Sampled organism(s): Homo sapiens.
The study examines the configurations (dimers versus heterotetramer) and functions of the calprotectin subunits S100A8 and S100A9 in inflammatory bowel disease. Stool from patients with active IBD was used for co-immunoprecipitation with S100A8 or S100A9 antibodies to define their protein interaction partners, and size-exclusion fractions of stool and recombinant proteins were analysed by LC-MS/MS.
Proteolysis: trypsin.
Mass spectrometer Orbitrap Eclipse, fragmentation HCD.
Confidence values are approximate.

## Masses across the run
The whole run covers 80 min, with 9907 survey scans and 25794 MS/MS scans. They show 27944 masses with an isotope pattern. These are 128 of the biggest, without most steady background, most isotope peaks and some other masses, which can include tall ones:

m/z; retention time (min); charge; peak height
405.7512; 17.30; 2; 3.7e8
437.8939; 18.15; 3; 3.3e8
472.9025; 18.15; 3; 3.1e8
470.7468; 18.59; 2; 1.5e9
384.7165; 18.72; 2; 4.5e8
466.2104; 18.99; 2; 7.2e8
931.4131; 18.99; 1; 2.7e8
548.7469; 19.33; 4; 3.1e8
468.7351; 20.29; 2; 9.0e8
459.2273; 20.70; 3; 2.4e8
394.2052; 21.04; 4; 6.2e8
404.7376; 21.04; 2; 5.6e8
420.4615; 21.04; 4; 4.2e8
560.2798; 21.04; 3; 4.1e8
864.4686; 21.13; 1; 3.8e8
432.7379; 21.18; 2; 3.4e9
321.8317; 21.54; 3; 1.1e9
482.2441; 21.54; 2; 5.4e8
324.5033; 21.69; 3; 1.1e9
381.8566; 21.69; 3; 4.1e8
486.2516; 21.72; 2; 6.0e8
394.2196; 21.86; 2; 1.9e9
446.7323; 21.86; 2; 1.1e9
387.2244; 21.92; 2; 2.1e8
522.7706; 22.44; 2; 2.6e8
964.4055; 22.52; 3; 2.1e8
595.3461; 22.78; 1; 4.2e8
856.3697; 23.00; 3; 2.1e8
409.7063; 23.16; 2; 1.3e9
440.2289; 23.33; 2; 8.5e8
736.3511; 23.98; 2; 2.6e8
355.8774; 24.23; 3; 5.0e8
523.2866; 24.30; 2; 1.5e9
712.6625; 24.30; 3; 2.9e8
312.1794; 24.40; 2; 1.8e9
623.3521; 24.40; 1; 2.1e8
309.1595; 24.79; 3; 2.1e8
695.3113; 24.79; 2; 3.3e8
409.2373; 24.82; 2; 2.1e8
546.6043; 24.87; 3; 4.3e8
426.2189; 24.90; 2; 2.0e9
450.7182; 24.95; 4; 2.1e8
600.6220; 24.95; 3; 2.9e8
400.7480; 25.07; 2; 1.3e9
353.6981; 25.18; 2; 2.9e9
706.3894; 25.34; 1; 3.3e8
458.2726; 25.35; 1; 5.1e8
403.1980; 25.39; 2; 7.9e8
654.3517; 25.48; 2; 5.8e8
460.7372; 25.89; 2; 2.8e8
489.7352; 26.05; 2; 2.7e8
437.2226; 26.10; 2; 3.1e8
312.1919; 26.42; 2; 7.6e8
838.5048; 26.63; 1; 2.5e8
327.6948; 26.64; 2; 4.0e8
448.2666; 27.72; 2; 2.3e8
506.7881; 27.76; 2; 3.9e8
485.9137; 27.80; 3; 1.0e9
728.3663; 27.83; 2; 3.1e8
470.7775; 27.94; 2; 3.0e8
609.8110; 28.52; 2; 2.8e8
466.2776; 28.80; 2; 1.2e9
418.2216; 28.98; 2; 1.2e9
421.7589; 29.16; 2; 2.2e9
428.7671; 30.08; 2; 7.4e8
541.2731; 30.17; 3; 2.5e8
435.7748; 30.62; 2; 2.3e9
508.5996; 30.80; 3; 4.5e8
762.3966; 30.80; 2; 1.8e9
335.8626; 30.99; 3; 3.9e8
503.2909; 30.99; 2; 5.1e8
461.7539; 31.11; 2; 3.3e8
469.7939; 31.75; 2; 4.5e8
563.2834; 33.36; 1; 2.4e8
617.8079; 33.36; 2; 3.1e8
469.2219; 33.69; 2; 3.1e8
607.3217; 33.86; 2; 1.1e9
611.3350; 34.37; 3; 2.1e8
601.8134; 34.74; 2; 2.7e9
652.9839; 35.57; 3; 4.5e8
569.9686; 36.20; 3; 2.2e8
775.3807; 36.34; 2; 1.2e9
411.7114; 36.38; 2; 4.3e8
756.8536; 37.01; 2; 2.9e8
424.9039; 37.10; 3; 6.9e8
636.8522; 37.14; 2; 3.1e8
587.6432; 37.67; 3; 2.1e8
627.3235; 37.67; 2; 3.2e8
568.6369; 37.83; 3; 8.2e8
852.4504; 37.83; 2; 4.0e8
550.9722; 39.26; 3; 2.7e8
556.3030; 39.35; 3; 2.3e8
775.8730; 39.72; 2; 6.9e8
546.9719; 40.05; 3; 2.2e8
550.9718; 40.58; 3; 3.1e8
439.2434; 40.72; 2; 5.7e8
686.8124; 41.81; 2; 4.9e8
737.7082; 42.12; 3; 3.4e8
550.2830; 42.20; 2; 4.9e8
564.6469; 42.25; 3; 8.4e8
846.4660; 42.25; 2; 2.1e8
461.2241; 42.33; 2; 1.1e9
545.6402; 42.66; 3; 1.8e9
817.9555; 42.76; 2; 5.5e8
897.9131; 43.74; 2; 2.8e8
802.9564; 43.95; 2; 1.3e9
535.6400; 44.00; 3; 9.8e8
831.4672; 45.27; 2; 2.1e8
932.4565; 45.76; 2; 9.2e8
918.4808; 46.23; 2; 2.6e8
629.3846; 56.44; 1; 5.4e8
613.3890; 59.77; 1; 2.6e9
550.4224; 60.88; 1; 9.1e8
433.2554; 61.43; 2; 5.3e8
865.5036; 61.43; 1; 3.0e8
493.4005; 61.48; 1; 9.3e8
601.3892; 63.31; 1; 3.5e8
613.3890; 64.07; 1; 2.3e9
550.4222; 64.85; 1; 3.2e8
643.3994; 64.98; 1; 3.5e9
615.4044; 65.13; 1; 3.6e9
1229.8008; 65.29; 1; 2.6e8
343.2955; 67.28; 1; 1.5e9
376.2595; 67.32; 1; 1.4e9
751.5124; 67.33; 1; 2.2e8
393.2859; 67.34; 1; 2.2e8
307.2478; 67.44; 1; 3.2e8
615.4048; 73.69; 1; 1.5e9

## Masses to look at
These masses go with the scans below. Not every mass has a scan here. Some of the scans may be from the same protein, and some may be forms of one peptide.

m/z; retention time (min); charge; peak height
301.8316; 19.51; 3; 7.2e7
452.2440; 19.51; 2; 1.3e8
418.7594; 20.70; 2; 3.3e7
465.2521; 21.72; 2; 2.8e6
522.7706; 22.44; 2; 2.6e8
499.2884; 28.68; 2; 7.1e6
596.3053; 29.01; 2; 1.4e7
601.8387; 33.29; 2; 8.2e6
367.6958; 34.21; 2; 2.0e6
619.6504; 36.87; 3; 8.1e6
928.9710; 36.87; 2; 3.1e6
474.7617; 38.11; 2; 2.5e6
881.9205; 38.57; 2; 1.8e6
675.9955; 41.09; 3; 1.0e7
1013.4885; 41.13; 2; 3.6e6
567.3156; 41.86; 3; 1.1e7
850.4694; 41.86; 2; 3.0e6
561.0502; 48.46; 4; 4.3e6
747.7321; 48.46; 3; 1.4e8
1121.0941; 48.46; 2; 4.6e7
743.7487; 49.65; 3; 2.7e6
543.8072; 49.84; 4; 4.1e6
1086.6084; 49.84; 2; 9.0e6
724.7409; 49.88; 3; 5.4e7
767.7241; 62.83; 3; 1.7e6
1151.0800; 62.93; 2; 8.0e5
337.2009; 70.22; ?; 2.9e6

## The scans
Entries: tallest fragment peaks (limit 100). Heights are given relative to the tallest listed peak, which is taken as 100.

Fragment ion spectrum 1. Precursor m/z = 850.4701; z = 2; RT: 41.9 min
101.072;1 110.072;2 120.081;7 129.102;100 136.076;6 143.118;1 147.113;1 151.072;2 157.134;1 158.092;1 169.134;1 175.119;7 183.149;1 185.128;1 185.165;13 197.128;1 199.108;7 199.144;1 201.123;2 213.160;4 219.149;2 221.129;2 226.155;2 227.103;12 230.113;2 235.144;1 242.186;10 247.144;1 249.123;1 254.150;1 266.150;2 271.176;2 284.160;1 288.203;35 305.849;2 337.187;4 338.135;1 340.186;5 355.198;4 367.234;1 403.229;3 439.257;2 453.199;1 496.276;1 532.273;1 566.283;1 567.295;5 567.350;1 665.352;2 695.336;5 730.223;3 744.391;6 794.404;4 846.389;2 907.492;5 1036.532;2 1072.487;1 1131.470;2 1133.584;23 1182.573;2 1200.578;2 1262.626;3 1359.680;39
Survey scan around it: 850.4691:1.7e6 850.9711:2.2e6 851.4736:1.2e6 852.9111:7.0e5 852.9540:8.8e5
Candidate peptides: {"VLKPEPELVYEDLR": 0.99}
Fragment ions:
136.076 immonium Y
158.092 y(1)-NH3
175.119 y(1)
185.165 a(2)
199.108 int PE-CO
213.160 b(2)
226.155 int KP
227.103 int PE
242.186 int LK
271.176 y(2)-NH3
288.203 y(2)
337.187 int KPE-H2O
340.186 int PEL
355.198 int KPE
403.229 y(3)
439.257 int PELV
453.199 int PEPE
532.273 y(4)
566.283 int PEPEL
567.295 y(9)++
567.350 b(5)
665.352 int PEPELV
695.336 y(5)
744.391 y(12)++
794.404 y(6)
907.492 y(7)
1036.532 y(8)
1133.584 y(9)
1262.626 y(10)
1359.680 y(11)

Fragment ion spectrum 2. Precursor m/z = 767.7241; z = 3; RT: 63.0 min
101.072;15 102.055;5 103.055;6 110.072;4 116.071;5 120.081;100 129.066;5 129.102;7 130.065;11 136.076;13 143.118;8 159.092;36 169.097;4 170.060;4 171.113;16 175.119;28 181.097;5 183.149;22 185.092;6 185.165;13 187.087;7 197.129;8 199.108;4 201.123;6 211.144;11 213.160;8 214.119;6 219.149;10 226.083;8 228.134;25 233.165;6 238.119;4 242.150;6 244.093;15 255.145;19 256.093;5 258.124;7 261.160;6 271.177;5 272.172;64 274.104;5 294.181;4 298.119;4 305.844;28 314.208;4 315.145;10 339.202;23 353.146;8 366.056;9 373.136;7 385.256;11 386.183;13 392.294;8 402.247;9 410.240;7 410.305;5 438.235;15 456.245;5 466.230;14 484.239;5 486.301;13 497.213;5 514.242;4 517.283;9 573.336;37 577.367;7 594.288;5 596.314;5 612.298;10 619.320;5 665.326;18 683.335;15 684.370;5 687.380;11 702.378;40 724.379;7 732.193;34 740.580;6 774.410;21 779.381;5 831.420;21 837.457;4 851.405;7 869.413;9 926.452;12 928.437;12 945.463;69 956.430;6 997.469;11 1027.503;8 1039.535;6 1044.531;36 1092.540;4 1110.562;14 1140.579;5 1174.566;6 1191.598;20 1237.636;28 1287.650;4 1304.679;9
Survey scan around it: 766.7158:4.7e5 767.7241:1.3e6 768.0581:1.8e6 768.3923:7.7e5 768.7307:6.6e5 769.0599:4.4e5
Candidate peptides: {"EGSPIQAWQLFVNEESTIPR": 0.99}
Fragment ions:
101.072 immonium Q
102.055 a(1)
120.081 immonium F
159.092 immonium W
175.119 y(1)
183.149 int PI-CO
185.092 int SP
211.144 int PI
214.119 int VN
226.083 int NE-H2O
233.165 int LF-CO
242.150 int IQ
244.093 int NE
255.145 y(2)-NH3
256.093 b(3)-H2O
258.124 int AW
261.160 int LF
272.172 y(2)
274.104 b(3)
315.145 int WQ
339.202 int PIQ
353.146 b(4)-H2O
373.136 int NEE
385.256 y(3)
386.183 int QAW
410.240 int PIQA
456.245 a(5)
466.230 b(5)-H2O
484.239 b(5)
486.301 y(4)
514.242 int QAWQ
573.336 y(5)
594.288 b(6)-H2O
612.298 b(6)
665.326 b(7)-H2O
683.335 b(7)
684.370 y(6)-H2O
702.378 y(6)
724.379 int PIQAWQ
831.420 y(7)
851.405 b(8)-H2O
869.413 b(8)
928.437 y(8)-NH3
945.463 y(8)
997.469 b(9)
1027.503 y(9)-NH3
1044.531 y(9)
1092.540 b(10)-H2O
1110.562 b(10)
1174.566 y(10)-NH3
1191.598 y(10)
1287.650 y(11)-NH3
1304.679 y(11)

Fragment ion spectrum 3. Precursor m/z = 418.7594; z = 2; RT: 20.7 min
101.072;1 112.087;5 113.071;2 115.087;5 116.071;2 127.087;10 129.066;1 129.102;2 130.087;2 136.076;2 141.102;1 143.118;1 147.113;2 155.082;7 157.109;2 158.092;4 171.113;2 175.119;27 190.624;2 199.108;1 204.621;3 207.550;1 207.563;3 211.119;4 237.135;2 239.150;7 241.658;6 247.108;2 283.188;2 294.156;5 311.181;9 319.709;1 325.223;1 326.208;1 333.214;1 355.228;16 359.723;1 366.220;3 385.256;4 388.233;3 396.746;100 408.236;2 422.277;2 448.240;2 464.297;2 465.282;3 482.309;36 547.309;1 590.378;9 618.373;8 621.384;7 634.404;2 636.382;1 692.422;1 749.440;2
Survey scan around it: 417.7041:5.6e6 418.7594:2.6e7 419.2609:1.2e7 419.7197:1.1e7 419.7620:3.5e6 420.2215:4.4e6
Candidate peptides: {"[Delta:H(2)C(2)]-TARPPLR": 0.85}
Fragment ions:
112.087 immonium R-NH3
157.109 y(1)-H2O
158.092 y(1)-NH3
171.113 a(2)
175.119 y(1)
199.108 b(2)
241.658 y(4)++
319.709 y(5)++
355.228 y(6)++
385.256 y(3)
464.297 y(4)-H2O
465.282 y(4)-NH3
482.309 y(4)
621.384 y(5)-NH3
692.422 y(6)-NH3

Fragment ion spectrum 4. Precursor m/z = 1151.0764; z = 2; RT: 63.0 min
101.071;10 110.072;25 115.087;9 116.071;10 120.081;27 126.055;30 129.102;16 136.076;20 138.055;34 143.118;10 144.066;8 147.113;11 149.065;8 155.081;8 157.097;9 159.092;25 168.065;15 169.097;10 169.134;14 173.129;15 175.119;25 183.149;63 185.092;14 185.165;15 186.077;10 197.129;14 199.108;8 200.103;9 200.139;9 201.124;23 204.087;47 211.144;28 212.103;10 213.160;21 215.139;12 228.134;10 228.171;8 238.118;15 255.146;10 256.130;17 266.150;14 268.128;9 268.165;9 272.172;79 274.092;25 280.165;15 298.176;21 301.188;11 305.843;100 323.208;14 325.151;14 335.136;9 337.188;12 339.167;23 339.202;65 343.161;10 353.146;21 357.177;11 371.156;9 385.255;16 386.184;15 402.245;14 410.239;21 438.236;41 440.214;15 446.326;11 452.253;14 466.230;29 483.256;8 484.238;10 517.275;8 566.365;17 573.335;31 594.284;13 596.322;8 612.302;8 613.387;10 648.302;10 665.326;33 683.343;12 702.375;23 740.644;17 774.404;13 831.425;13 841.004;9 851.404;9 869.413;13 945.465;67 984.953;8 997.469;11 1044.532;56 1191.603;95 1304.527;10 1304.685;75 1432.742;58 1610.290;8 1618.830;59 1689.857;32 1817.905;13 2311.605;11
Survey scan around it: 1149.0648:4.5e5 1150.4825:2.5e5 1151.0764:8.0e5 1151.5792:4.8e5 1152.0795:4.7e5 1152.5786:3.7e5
Same neutral mass as scan 2, at another charge and at about the same time. The peaks in common include that scan's y(3), y(5), y(6), y(7), y(8), y(9), y(10) and y(11).
Candidate peptides: {"EGSPIQAWQLFVNEESTIPR": 0.99}
Fragment ions:
101.071 immonium Q
120.081 immonium F
157.097 int SP-CO
159.092 immonium W
175.119 y(1)
183.149 int PI-CO
185.092 int SP
197.129 int TI-H2O
200.103 int QA
211.144 int PI
215.139 int TI
255.146 y(2)-NH3
272.172 y(2)
280.165 int SPI-H2O
298.176 int SPI
339.202 int PIQ
343.161 a(4)
353.146 b(4)-H2O
371.156 b(4)
385.255 y(3)
386.184 int QAW
410.239 int PIQA
466.230 b(5)-H2O
484.238 b(5)
573.335 y(5)
594.284 b(6)-H2O
596.322 int PIQAW
612.302 b(6)
665.326 b(7)-H2O
683.343 b(7)
702.375 y(6)
831.425 y(7)
851.404 b(8)-H2O
869.413 b(8)
945.465 y(8)
997.469 b(9)
1044.532 y(9)
1191.603 y(10)
1304.685 y(11)
1432.742 y(12)
1618.830 y(13)
1689.857 y(14)
1817.905 y(15)

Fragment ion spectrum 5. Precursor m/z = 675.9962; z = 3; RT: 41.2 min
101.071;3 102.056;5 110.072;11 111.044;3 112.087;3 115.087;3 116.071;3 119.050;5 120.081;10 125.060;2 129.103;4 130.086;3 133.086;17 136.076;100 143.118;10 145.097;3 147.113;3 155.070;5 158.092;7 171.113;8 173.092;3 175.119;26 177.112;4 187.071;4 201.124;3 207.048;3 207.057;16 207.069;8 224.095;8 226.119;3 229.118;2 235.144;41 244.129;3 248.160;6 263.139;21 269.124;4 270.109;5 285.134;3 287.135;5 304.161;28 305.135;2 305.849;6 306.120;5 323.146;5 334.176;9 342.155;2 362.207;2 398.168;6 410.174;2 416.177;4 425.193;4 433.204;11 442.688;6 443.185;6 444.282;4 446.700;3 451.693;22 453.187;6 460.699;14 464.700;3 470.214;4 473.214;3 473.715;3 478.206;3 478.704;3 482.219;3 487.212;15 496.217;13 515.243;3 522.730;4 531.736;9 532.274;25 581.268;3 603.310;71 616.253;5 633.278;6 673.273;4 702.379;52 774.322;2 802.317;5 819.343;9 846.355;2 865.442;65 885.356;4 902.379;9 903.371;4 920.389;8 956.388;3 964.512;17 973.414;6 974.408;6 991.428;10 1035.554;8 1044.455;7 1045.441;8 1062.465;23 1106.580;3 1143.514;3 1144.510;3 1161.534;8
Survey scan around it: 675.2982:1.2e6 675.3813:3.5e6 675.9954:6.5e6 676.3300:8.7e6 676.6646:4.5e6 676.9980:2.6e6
Candidate peptides: {"QGHFYGETAAVYVAVEER": 0.99}
Fragment ions:
101.071 a(1)
102.056 immonium E
110.072 immonium H
112.087 immonium R-NH3
120.081 immonium F
136.076 immonium Y
143.118 int AV-CO
145.097 int TA-CO
158.092 a(2)
171.113 int AV
173.092 int TA
175.119 y(1)
187.071 int GE
201.124 int VE-CO
226.119 int TAA-H2O
229.118 int VE
235.144 int VY-CO
244.129 int TAA
263.139 int VY
285.134 int HF
287.135 y(2)-NH3
304.161 y(2)
305.135 b(3)-H2O
306.120 b(3)-NH3
323.146 b(3)
334.176 int AVY
342.155 int GHF
362.207 int VYV
410.174 b(7)++
416.177 y(3)-NH3
433.204 y(3)
451.693 b(8)-H2O++
453.187 b(4)-NH3
460.699 b(8)++
470.214 b(4)
487.212 b(9)-H2O++
496.217 b(9)++
515.243 y(4)-NH3
522.730 b(10)-H2O++
531.736 b(10)++
532.274 y(4)
581.268 b(11)++
603.310 y(5)
616.253 b(5)-NH3
633.278 b(5)
673.273 b(6)-NH3
702.379 y(6)
802.317 b(7)-NH3
819.343 b(7)
865.442 y(7)
902.379 b(8)-H2O
903.371 b(8)-NH3
920.389 b(8)
964.512 y(8)
973.414 b(9)-H2O
974.408 b(9)-NH3
991.428 b(9)
1035.554 y(9)
1044.455 b(10)-H2O
1045.441 b(10)-NH3
1062.465 b(10)
1106.580 y(10)
1143.514 b(11)-H2O
1144.510 b(11)-NH3
1161.534 b(11)

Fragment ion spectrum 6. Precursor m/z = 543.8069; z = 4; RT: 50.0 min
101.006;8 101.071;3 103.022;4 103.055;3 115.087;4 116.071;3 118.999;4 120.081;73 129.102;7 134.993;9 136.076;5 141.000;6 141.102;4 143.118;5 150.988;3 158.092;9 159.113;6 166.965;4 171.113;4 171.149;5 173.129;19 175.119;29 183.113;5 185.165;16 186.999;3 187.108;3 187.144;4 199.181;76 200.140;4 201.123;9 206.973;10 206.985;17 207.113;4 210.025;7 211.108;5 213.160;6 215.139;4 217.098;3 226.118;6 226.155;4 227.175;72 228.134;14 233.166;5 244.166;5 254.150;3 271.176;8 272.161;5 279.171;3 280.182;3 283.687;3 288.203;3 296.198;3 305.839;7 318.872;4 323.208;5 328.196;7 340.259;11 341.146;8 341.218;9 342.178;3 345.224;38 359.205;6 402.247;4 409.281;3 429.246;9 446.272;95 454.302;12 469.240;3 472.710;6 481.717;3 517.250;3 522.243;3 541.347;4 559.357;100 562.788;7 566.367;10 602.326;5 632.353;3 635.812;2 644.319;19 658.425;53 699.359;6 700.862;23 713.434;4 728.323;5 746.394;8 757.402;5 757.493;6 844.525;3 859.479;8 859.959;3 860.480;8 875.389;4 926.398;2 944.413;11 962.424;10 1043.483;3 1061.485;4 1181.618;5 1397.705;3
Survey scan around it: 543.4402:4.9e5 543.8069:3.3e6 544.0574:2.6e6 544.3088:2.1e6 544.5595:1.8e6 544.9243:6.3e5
Candidate peptides: {"ILLNPQDKDGSFSVVITGLR": 0.99}
Fragment ions:
101.071 immonium Q
120.081 immonium F
143.118 int GL-CO
158.092 y(1)-NH3
159.113 int SV-CO
171.113 int GL
175.119 y(1)
185.165 int VI-CO
187.108 int SV
187.144 int IT-CO
199.181 a(2)
200.140 int LN-CO
213.160 int VI
215.139 int IT
226.118 int PQ
227.175 b(2)
228.134 int LN
254.150 int ITG-H2O
271.176 y(2)-NH3
272.161 int ITG
280.182 y(5)++
288.203 y(2)
328.196 y(3)-NH3
340.259 b(3)
341.146 int PQD
341.218 int LLN
345.224 y(3)
429.246 y(4)-NH3
446.272 y(4)
454.302 b(4)
469.240 int PQDK
541.347 y(5)-H2O
559.357 y(5)
658.425 y(6)
699.359 b(13)-H2O++
757.493 y(7)
844.525 y(8)
859.959 y(16)++
1181.618 b(11)
1397.705 b(13)-H2O

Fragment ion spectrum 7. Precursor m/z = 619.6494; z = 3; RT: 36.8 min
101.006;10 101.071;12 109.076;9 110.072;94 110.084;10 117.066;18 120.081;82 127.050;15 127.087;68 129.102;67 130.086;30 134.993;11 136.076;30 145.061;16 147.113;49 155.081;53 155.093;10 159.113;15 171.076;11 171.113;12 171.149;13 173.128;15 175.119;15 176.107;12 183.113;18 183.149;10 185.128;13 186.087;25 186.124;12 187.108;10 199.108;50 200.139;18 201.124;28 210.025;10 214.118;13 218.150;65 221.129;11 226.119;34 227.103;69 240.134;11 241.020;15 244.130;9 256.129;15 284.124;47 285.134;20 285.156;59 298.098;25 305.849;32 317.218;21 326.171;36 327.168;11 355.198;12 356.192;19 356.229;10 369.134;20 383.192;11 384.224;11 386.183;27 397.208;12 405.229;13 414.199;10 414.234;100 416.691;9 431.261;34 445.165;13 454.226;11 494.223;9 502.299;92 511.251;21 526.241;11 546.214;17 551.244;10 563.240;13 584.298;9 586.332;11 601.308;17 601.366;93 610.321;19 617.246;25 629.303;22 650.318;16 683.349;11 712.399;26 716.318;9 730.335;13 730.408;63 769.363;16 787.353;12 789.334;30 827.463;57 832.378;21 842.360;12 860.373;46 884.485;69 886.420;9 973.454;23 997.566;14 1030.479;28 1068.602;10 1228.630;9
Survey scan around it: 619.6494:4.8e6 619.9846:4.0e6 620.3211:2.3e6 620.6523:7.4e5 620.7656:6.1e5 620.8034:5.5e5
Candidate peptides: {"GSVTFHC[Carbamidomethyl]ALGPEVANVAK": 0.99}
Fragment ions:
110.072 immonium H
117.066 a(2)
120.081 immonium F
127.050 b(2)-H2O
127.087 int GP-CO
129.102 y(1)-H2O
130.086 y(1)-NH3
145.061 b(2)
147.113 y(1)
155.081 int GP
159.113 y(3)++
171.113 int LG
185.128 int AL
186.087 int AN
186.124 int NV-CO
187.108 int SV
199.108 int PE-CO
200.139 y(2)-H2O
201.124 y(2)-NH3
214.118 int NV
218.150 y(2)
226.119 b(3)-H2O
227.103 int PE
244.130 b(3)
284.124 int GPE
285.134 int FH
285.156 int VAN
298.098 int HC[Carbamidomethyl]
317.218 y(3)
326.171 int PEV
327.168 b(4)-H2O
356.192 int ANVA
369.134 int HC[Carbamidomethyl]A
383.192 int GPEV
384.224 int VANV
386.183 int TFH
397.208 int LGPE
405.229 y(8)-H2O++
414.199 int EVAN
414.234 y(8)++
431.261 y(4)
445.165 int FHC[Carbamidomethyl]
502.299 y(5)
511.251 int PEVAN
546.214 int TFHC[Carbamidomethyl]
601.308 a(6)
601.366 y(6)
610.321 int PEVANV
629.303 b(6)
683.349 y(13)++
712.399 y(7)-H2O
730.408 y(7)
789.334 b(7)
827.463 y(8)
832.378 a(8)
842.360 b(8)-H2O
860.373 b(8)
884.485 y(9)
973.454 b(9)
997.566 y(10)
1030.479 b(10)
1068.602 y(11)
1228.630 y(12)

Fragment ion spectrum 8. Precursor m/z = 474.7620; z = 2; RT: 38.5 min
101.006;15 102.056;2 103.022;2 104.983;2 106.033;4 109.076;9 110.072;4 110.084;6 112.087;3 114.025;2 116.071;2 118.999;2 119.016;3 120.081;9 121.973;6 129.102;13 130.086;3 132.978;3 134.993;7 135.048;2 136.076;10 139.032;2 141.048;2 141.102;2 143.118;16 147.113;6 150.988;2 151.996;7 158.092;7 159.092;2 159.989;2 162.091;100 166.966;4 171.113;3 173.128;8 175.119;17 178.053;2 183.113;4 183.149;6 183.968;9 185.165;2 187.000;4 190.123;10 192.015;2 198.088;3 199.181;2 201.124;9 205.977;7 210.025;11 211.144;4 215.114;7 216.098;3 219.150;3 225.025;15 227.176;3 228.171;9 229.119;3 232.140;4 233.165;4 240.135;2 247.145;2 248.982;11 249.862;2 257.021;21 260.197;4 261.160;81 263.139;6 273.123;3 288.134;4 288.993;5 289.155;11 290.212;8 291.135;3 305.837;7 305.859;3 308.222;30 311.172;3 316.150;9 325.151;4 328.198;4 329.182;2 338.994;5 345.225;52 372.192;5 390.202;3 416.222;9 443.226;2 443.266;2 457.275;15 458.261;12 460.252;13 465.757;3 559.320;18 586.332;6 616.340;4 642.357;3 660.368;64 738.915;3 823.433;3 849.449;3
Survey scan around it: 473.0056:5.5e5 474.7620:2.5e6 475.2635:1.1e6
Candidate peptides: {"[Delta:H(2)C(2)]-VYTVDLGR": 0.85}
Fragment ions:
112.087 immonium R-NH3
136.076 immonium Y
158.092 y(1)-NH3
175.119 y(1)
215.114 y(2)-NH3
232.140 y(2)
261.160 a(2)
289.155 b(2)
316.150 int TVD
328.198 y(3)-NH3
345.225 y(3)
372.192 b(3)-H2O
390.202 b(3)
443.226 y(4)-NH3
460.252 y(4)
465.757 precursor-H2O++
559.320 y(5)
642.357 y(6)-H2O
660.368 y(6)
823.433 y(7)

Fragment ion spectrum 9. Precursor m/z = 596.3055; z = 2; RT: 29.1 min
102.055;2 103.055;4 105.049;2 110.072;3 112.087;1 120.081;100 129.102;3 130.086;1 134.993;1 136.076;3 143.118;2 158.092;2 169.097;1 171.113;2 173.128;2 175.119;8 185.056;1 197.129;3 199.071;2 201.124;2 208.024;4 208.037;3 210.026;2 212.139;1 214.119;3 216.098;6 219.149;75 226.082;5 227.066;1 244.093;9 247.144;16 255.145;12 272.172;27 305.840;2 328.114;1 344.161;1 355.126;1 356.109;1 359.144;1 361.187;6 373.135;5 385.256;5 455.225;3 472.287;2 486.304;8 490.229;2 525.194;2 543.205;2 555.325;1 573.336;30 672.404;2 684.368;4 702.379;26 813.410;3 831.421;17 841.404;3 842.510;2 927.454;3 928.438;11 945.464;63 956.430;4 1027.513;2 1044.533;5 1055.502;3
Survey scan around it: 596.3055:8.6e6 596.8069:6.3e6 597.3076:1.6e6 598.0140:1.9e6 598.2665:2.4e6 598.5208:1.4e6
Relative to scan 4, this peptide measures about 1109.54 Da lighter. Shared peaks include scan 4's y(1), y(2), y(3), y(5), y(6), y(7), y(8) and y(9).
Candidate peptides: {"FVNEESTIPR": 0.99}
Fragment ions:
102.055 immonium E
112.087 immonium R-NH3
120.081 immonium F
158.092 y(1)-NH3
175.119 y(1)
214.119 int VN
216.098 int NE-CO
219.149 a(2)
226.082 int NE-H2O
244.093 int NE
247.144 b(2)
255.145 y(2)-NH3
272.172 y(2)
344.161 b(3)-NH3
355.126 int NEE-H2O
361.187 b(3)
373.135 int NEE
385.256 y(3)
486.304 y(4)
490.229 b(4)
555.325 y(5)-H2O
573.336 y(5)
684.368 y(6)-H2O
702.379 y(6)
813.410 y(7)-H2O
831.421 y(7)
927.454 y(8)-H2O
928.438 y(8)-NH3
945.464 y(8)
1027.513 y(9)-NH3
1044.533 y(9)

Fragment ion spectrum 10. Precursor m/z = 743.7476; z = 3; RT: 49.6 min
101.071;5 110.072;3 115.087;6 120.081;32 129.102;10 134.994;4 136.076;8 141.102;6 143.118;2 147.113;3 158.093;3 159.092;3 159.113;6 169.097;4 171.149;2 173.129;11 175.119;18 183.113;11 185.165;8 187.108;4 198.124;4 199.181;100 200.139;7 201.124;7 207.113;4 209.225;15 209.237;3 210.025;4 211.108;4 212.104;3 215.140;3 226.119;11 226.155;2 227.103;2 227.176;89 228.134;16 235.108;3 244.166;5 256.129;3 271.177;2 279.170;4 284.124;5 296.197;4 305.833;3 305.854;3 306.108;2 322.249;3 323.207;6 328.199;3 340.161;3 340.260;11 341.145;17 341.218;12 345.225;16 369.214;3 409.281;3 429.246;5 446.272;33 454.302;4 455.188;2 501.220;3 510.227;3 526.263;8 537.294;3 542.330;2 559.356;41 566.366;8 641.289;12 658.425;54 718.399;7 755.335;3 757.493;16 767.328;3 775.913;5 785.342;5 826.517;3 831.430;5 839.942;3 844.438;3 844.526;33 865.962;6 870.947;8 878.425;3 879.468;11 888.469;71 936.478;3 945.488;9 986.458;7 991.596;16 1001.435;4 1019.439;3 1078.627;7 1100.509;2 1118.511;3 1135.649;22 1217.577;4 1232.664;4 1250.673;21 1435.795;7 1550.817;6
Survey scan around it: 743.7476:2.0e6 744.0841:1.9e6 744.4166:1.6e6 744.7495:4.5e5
Compared with scan 6, this peptide measures about 57.02 Da heavier. Shared peaks include that scan's b(4), y(1), y(3), y(4), y(5), y(6), y(7) and y(8). Moved by the same mass, divided by the ion's charge: that scan's y(16)++ to 888.469.
Candidate peptides: {"ILLNPQDK[Carbamidomethyl]DGSFSVVITGLR": 0.90}
Fragment ions:
101.071 immonium Q
120.081 immonium F
158.093 y(1)-NH3
159.113 int SV-CO
169.097 int SV-H2O
175.119 y(1)
187.108 int SV
198.124 int PQ-CO
199.181 a(2)
200.139 int LN-CO
207.113 int SF-CO
212.104 int NP
215.140 int IT
226.119 int PQ
227.176 b(2)
228.134 int LN
235.108 int SF
271.177 y(2)-NH3
322.249 b(3)-H2O
328.199 y(3)-NH3
340.161 int NPQ
340.260 b(3)
341.145 int PQD
341.218 int LLN
345.225 y(3)
429.246 y(4)-NH3
446.272 y(4)
454.302 b(4)
455.188 int NPQD
526.263 int PQDK[Carbamidomethyl]
542.330 y(5)-NH3
559.356 y(5)
641.289 int PQDK[Carbamidomethyl]D
658.425 y(6)
718.399 y(13)++
757.493 y(7)
775.913 y(14)++
826.517 y(8)-H2O
831.430 y(15)-NH3++
839.942 y(15)++
844.526 y(8)
879.468 y(16)-H2O++
888.469 y(16)++
936.478 y(17)-H2O++
945.488 y(17)++
991.596 y(9)
1078.627 y(10)
1135.649 y(11)
1232.664 y(12)-H2O
1250.673 y(12)
1435.795 y(13)
1550.817 y(14)

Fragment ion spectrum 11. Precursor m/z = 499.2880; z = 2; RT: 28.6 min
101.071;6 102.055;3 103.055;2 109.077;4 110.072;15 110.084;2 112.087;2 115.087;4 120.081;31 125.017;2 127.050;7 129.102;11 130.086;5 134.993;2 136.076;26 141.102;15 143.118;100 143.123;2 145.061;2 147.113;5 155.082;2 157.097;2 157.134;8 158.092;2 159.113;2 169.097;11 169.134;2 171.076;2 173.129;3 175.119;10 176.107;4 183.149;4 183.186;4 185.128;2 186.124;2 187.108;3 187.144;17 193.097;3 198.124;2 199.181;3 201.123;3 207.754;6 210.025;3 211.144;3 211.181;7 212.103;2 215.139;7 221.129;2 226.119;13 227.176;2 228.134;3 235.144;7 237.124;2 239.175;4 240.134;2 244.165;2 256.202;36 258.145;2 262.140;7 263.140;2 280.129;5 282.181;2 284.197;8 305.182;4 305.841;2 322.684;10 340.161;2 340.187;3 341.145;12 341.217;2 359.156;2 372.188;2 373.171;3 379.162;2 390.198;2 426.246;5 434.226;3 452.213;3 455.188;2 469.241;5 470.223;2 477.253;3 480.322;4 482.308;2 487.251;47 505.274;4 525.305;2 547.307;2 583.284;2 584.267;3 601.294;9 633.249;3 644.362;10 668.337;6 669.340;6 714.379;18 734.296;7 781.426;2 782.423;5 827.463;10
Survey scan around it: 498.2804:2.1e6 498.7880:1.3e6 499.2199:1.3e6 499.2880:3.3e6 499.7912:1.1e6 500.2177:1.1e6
Candidate peptides: {"[Carbamidomethyl]-ILLNPQDK": 0.90}
Fragment ions:
101.071 immonium Q
129.102 y(1)-H2O
130.086 y(1)-NH3
143.118 a(1)
147.113 y(1)
256.202 a(2)
262.140 y(2)
284.197 b(2)
340.161 int NPQ
341.145 int PQD
341.217 int LLN
372.188 y(3)-H2O
373.171 y(3)-NH3
390.198 y(3)
455.188 int NPQD
469.241 y(4)-H2O
470.223 y(4)-NH3
487.251 y(4)
583.284 y(5)-H2O
584.267 y(5)-NH3
601.294 y(5)
714.379 y(6)
827.463 y(7)

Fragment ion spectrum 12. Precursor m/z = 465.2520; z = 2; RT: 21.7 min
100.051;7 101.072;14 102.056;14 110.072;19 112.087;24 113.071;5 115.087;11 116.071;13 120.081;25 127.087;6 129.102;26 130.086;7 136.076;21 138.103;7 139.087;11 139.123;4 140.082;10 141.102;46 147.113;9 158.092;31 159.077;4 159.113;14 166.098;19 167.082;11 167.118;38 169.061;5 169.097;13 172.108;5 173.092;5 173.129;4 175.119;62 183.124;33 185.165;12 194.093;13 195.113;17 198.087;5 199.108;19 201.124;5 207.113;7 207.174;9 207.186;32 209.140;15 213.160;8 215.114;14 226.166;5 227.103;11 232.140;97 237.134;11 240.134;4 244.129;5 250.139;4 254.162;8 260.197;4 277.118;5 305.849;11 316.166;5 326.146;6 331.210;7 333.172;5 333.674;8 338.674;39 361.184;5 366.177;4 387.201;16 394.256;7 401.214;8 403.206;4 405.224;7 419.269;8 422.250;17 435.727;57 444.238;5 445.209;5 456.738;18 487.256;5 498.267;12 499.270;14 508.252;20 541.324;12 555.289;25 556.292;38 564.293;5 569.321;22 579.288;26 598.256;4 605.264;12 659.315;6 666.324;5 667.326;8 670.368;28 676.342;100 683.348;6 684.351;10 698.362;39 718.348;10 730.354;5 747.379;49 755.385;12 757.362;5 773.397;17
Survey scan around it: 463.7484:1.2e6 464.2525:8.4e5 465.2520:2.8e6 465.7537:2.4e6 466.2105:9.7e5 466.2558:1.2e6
Candidate peptides: {"[Delta:H(2)C(2)]-RAPAFEGR": 0.90}
Fragment ions:
102.056 immonium E
112.087 immonium R-NH3
120.081 immonium F
141.102 int AP-CO
158.092 y(1)-NH3
169.097 int AP
175.119 y(1)
183.124 b(1)
215.114 y(2)-NH3
226.166 a(2)
232.140 y(2)
237.134 b(2)-NH3
240.134 int APA
254.162 b(2)
277.118 int FE
316.166 int PAF
338.674 y(6)++
361.184 y(3)
387.201 int APAF
394.256 a(4)
405.224 b(4)-NH3
422.250 b(4)
445.209 int PAFE
456.738 precursor-NH3++
508.252 y(4)
541.324 a(5)
569.321 b(5)
579.288 y(5)
659.315 y(6)-NH3
670.368 a(6)
676.342 y(6)
698.362 b(6)
730.354 y(7)-NH3
747.379 y(7)
755.385 b(7)

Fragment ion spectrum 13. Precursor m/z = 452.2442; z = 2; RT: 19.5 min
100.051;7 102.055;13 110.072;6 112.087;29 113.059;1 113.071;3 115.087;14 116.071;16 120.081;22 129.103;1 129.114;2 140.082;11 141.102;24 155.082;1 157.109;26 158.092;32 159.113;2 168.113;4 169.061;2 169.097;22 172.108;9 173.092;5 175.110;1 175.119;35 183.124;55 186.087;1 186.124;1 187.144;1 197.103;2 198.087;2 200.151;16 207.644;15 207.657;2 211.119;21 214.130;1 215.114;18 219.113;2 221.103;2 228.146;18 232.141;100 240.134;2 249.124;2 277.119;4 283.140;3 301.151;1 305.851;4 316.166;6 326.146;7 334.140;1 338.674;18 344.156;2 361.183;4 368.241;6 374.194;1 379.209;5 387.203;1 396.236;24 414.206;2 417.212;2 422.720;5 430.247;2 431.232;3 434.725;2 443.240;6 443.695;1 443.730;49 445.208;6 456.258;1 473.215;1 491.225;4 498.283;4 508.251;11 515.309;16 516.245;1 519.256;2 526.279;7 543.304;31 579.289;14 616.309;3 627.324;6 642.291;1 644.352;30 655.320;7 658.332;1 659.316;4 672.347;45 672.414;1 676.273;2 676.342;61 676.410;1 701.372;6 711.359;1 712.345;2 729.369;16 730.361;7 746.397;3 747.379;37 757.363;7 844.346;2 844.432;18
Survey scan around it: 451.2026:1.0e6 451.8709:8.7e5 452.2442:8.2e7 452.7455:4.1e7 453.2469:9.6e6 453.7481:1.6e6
Relative to scan 12, this peptide measures about 26.02 Da lighter. Shared peaks include that scan's y(1), y(2), y(3), y(4), y(5), y(6), y(6)++ and y(7). Moved by the same mass: scan 12's b(2) to 228.146, b(4) to 396.236, b(5) to 543.304, b(6) to 672.347, b(7) to 729.369.
Candidate peptides: {"RAPAFEGR": 0.99}
Fragment ions:
102.055 immonium E
112.087 immonium R-NH3
120.081 immonium F
129.114 a(1)
141.102 int AP-CO
157.109 y(1)-H2O
158.092 y(1)-NH3
169.097 int AP
175.119 y(1)
200.151 a(2)
211.119 b(2)-NH3
214.130 y(2)-H2O
215.114 y(2)-NH3
219.113 int AF
228.146 b(2)
232.141 y(2)
240.134 int APA
249.124 int FE-CO
277.119 int FE
316.166 int PAF
334.140 int FEG
338.674 y(6)++
344.156 y(3)-NH3
361.183 y(3)
368.241 a(4)
374.194 y(7)++
379.209 b(4)-NH3
387.203 int APAF
396.236 b(4)
443.240 precursor-H2O++
443.730 precursor-NH3++
445.208 int PAFE
491.225 y(4)-NH3
508.251 y(4)
515.309 a(5)
526.279 b(5)-NH3
543.304 b(5)
579.289 y(5)
644.352 a(6)
655.320 b(6)-NH3
658.332 y(6)-H2O
659.316 y(6)-NH3
672.347 b(6)
676.342 y(6)
701.372 a(7)
711.359 b(7)-H2O
712.345 b(7)-NH3
729.369 b(7)
747.379 y(7)

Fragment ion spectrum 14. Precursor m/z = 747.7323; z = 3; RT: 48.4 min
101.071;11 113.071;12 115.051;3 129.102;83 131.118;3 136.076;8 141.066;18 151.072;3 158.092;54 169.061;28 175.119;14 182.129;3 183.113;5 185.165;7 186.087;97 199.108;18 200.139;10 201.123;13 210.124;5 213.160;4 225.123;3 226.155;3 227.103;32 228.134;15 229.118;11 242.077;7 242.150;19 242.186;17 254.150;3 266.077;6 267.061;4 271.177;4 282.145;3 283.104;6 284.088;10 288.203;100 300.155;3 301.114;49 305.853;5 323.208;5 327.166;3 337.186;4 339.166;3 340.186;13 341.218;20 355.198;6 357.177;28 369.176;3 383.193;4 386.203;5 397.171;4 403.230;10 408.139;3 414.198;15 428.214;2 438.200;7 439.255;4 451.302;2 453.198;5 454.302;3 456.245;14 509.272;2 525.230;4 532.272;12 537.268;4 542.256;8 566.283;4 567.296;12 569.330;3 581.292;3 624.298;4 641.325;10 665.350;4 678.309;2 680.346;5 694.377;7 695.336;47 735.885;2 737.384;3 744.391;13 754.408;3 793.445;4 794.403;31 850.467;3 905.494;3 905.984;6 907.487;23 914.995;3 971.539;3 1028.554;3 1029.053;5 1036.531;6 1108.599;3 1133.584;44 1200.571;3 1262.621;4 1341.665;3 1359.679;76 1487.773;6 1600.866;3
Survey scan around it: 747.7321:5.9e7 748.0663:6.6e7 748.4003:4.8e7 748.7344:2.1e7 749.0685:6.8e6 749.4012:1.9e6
Compared with scan 1, this peptide measures about 541.25 Da heavier. Recurring here: that scan's y(6), y(7), y(8), y(9), y(9)++, y(10), y(11) and y(12)++. Shifted by that mass: that scan's b(2) to 754.408 (b(7) here), b(5) to 1108.599 (b(10) here).
Candidate peptides: {"NADLQVLKPEPELVYEDLR": 0.99}
Fragment ions:
101.071 immonium Q
136.076 immonium Y
158.092 a(2)
169.061 b(2)-NH3
175.119 y(1)
185.165 int VL-CO
186.087 b(2)
199.108 int PE-CO
200.139 int QV-CO
201.123 int DL-CO
213.160 int VL
226.155 int KP
227.103 int PE
228.134 int QV
229.118 int DL
242.150 int LQ
242.186 int LK
271.177 y(2)-NH3
283.104 b(3)-H2O
284.088 b(3)-NH3
288.203 y(2)
300.155 int ADL
301.114 b(3)
337.186 int KPE-H2O
339.166 y(5)-H2O++
340.186 int PEL
341.218 int LQV
355.198 int KPE
357.177 int DLQ
386.203 y(3)-NH3
397.171 b(4)-NH3
403.230 y(3)
408.139 int YED
414.198 b(4)
428.214 int ADLQ
439.255 int PELV
453.198 int PEPE
454.302 int LQVL
456.245 int DLQV
525.230 b(5)-NH3
532.272 y(4)
542.256 b(5)
566.283 int PEPEL
567.296 y(9)++
624.298 b(6)-NH3
641.325 b(6)
665.350 int PEPELV
678.309 y(5)-NH3
680.346 y(11)++
695.336 y(5)
737.384 b(7)-NH3
744.391 y(12)++
754.408 b(7)
794.403 y(6)
850.467 y(14)++
905.494 y(15)-H2O++
905.984 y(15)-NH3++
907.487 y(7)
1028.554 y(17)++
1029.053 y(17)++ isotope
1036.531 y(8)
1108.599 b(10)
1133.584 y(9)
1262.621 y(10)
1341.665 y(11)-H2O
1359.679 y(11)
1487.773 y(12)
1600.866 y(13)

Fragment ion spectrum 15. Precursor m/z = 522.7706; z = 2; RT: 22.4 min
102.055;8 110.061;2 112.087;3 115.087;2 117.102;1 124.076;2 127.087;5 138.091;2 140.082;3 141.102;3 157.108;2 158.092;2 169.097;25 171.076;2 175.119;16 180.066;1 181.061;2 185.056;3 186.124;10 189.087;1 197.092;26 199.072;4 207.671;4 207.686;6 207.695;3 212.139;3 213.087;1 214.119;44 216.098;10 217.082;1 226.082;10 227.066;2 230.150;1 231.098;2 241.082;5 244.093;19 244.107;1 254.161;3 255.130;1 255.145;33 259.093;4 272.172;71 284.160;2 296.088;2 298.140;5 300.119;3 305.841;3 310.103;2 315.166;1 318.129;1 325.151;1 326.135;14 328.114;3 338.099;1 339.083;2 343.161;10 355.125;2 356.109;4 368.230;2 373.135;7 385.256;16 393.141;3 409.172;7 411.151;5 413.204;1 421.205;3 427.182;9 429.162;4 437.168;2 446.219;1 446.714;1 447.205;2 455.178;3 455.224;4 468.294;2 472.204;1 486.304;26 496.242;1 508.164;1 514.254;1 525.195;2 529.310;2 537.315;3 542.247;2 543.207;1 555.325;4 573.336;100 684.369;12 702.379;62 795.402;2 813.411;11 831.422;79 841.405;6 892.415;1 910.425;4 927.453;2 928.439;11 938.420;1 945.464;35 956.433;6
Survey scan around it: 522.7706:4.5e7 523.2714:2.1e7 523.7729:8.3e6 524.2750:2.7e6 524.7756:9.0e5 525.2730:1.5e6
Compared with scan 9, the neutral mass is about 147.07 Da lighter. Recurring here: scan 9's y(1), y(2), y(3), y(4), y(5), y(6), y(7) and y(8). Moved by the same mass: scan 9's b(3) to 214.119 (b(2) here), b(4) to 343.161 (b(3) here).
Candidate peptides: {"VNEESTIPR": 0.99}
Fragment ions:
102.055 immonium E
112.087 immonium R-NH3
157.108 y(1)-H2O
158.092 y(1)-NH3
171.076 int ST-H2O
175.119 y(1)
186.124 a(2)
189.087 int ST
197.092 b(2)-NH3
199.072 int ES-H2O
214.119 b(2)
216.098 int NE-CO
217.082 int ES
226.082 int NE-H2O
231.098 int EE-CO
241.082 int EE-H2O
244.093 int NE
254.161 y(2)-H2O
255.145 y(2)-NH3
259.093 int EE
272.172 y(2)
300.119 int EST-H2O
315.166 a(3)
318.129 int EST
325.151 b(3)-H2O
326.135 b(3)-NH3
343.161 b(3)
355.125 int NEE-H2O
368.230 y(3)-NH3
373.135 int NEE
385.256 y(3)
455.178 b(4)-NH3
468.294 y(4)-H2O
472.204 b(4)
486.304 y(4)
514.254 precursor-NH3++
555.325 y(5)-H2O
573.336 y(5)
684.369 y(6)-H2O
702.379 y(6)
813.411 y(7)-H2O
831.422 y(7)
927.453 y(8)-H2O
928.439 y(8)-NH3
945.464 y(8)

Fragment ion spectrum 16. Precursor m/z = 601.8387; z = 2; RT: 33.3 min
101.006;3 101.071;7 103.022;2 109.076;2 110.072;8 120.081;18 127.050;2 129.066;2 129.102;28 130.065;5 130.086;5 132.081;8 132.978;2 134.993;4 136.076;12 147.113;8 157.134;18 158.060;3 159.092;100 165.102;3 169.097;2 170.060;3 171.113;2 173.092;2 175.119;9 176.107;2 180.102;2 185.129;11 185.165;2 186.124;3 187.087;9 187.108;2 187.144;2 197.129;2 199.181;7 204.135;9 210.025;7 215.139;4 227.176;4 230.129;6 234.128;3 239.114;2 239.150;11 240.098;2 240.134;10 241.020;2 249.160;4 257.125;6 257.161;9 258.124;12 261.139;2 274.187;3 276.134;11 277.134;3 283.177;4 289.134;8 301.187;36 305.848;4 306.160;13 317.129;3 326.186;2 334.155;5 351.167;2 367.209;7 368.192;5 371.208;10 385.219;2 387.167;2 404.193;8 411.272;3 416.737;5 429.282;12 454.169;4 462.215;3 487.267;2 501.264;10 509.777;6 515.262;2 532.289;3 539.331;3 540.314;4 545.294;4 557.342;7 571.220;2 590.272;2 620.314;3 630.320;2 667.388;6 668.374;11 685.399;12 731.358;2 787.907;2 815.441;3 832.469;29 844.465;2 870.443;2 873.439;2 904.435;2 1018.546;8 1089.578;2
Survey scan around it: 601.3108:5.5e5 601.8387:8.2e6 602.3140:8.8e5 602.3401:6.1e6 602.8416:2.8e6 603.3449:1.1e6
Candidate peptides: {"LAWFQQKPGK": 0.99}
Fragment ions:
101.071 immonium Q
120.081 immonium F
129.102 y(1)-H2O
130.086 y(1)-NH3
147.113 y(1)
157.134 a(2)
159.092 immonium W
185.129 b(2)
186.124 y(2)-H2O
187.108 y(2)-NH3
204.135 y(2)
230.129 int AW-CO
257.125 int QQ
257.161 int QK
258.124 int AW
276.134 int FQ
283.177 y(3)-H2O
301.187 y(3)
306.160 int WF-CO
334.155 int WF
371.208 b(3)
385.219 int QQK
404.193 int FQQ
411.272 y(4)-H2O
416.737 y(7)++
429.282 y(4)
462.215 int WFQ
501.264 y(8)-NH3++
509.777 y(8)++
532.289 int FQQK
540.314 y(5)-NH3
545.294 y(9)++
557.342 y(5)
590.272 int WFQQ
668.374 y(6)-NH3
685.399 y(6)
815.441 y(7)-NH3
832.469 y(7)
1018.546 y(8)
1089.578 y(9)

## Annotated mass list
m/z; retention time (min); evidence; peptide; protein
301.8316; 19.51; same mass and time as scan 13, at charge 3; RAPAFEGR; PIGR
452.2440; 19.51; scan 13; RAPAFEGR; PIGR
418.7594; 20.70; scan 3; [Delta:H(2)C(2)]-TARPPLR; -
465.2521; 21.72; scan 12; [Delta:H(2)C(2)]-RAPAFEGR; PIGR
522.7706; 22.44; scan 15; VNEESTIPR; PIGR
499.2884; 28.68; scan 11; [Carbamidomethyl]-ILLNPQDK; PIGR
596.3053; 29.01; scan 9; FVNEESTIPR; PIGR
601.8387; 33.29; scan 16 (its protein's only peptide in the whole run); LAWFQQKPGK; IGKV1D-17 (or a close relative) (rests on one peptide)
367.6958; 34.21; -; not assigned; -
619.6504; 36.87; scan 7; GSVTFHC[Carbamidomethyl]ALGPEVANVAK; PIGR
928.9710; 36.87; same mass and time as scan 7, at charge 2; GSVTFHC[Carbamidomethyl]ALGPEVANVAK; PIGR
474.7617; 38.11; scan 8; [Delta:H(2)C(2)]-VYTVDLGR; PIGR
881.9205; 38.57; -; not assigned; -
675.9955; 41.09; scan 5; QGHFYGETAAVYVAVEER; PIGR
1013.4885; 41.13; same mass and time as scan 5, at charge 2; QGHFYGETAAVYVAVEER; PIGR
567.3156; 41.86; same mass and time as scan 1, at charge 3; VLKPEPELVYEDLR; PIGR
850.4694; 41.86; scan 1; VLKPEPELVYEDLR; PIGR
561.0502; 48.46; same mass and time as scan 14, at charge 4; NADLQVLKPEPELVYEDLR; PIGR
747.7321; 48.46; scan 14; NADLQVLKPEPELVYEDLR; PIGR
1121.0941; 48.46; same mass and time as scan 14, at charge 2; NADLQVLKPEPELVYEDLR; PIGR
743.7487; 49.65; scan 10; ILLNPQDK[Carbamidomethyl]DGSFSVVITGLR; PIGR
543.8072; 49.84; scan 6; ILLNPQDKDGSFSVVITGLR; PIGR
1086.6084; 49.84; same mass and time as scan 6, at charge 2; ILLNPQDKDGSFSVVITGLR; PIGR
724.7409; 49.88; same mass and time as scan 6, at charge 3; ILLNPQDKDGSFSVVITGLR; PIGR
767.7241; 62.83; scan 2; EGSPIQAWQLFVNEESTIPR; PIGR
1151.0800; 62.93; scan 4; EGSPIQAWQLFVNEESTIPR; PIGR
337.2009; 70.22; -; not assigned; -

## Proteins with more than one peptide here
- Scans 1, 2, 4, 5, 6, 7, 8, 9, 10, 11, 12, 13, 14 and 15: 11 peptides of Polymeric immunoglobulin receptor (PIGR, P01833). These scans cover residues 139-146, 232-268, 289-316, 335-354 and 548-565 of its 764 residues.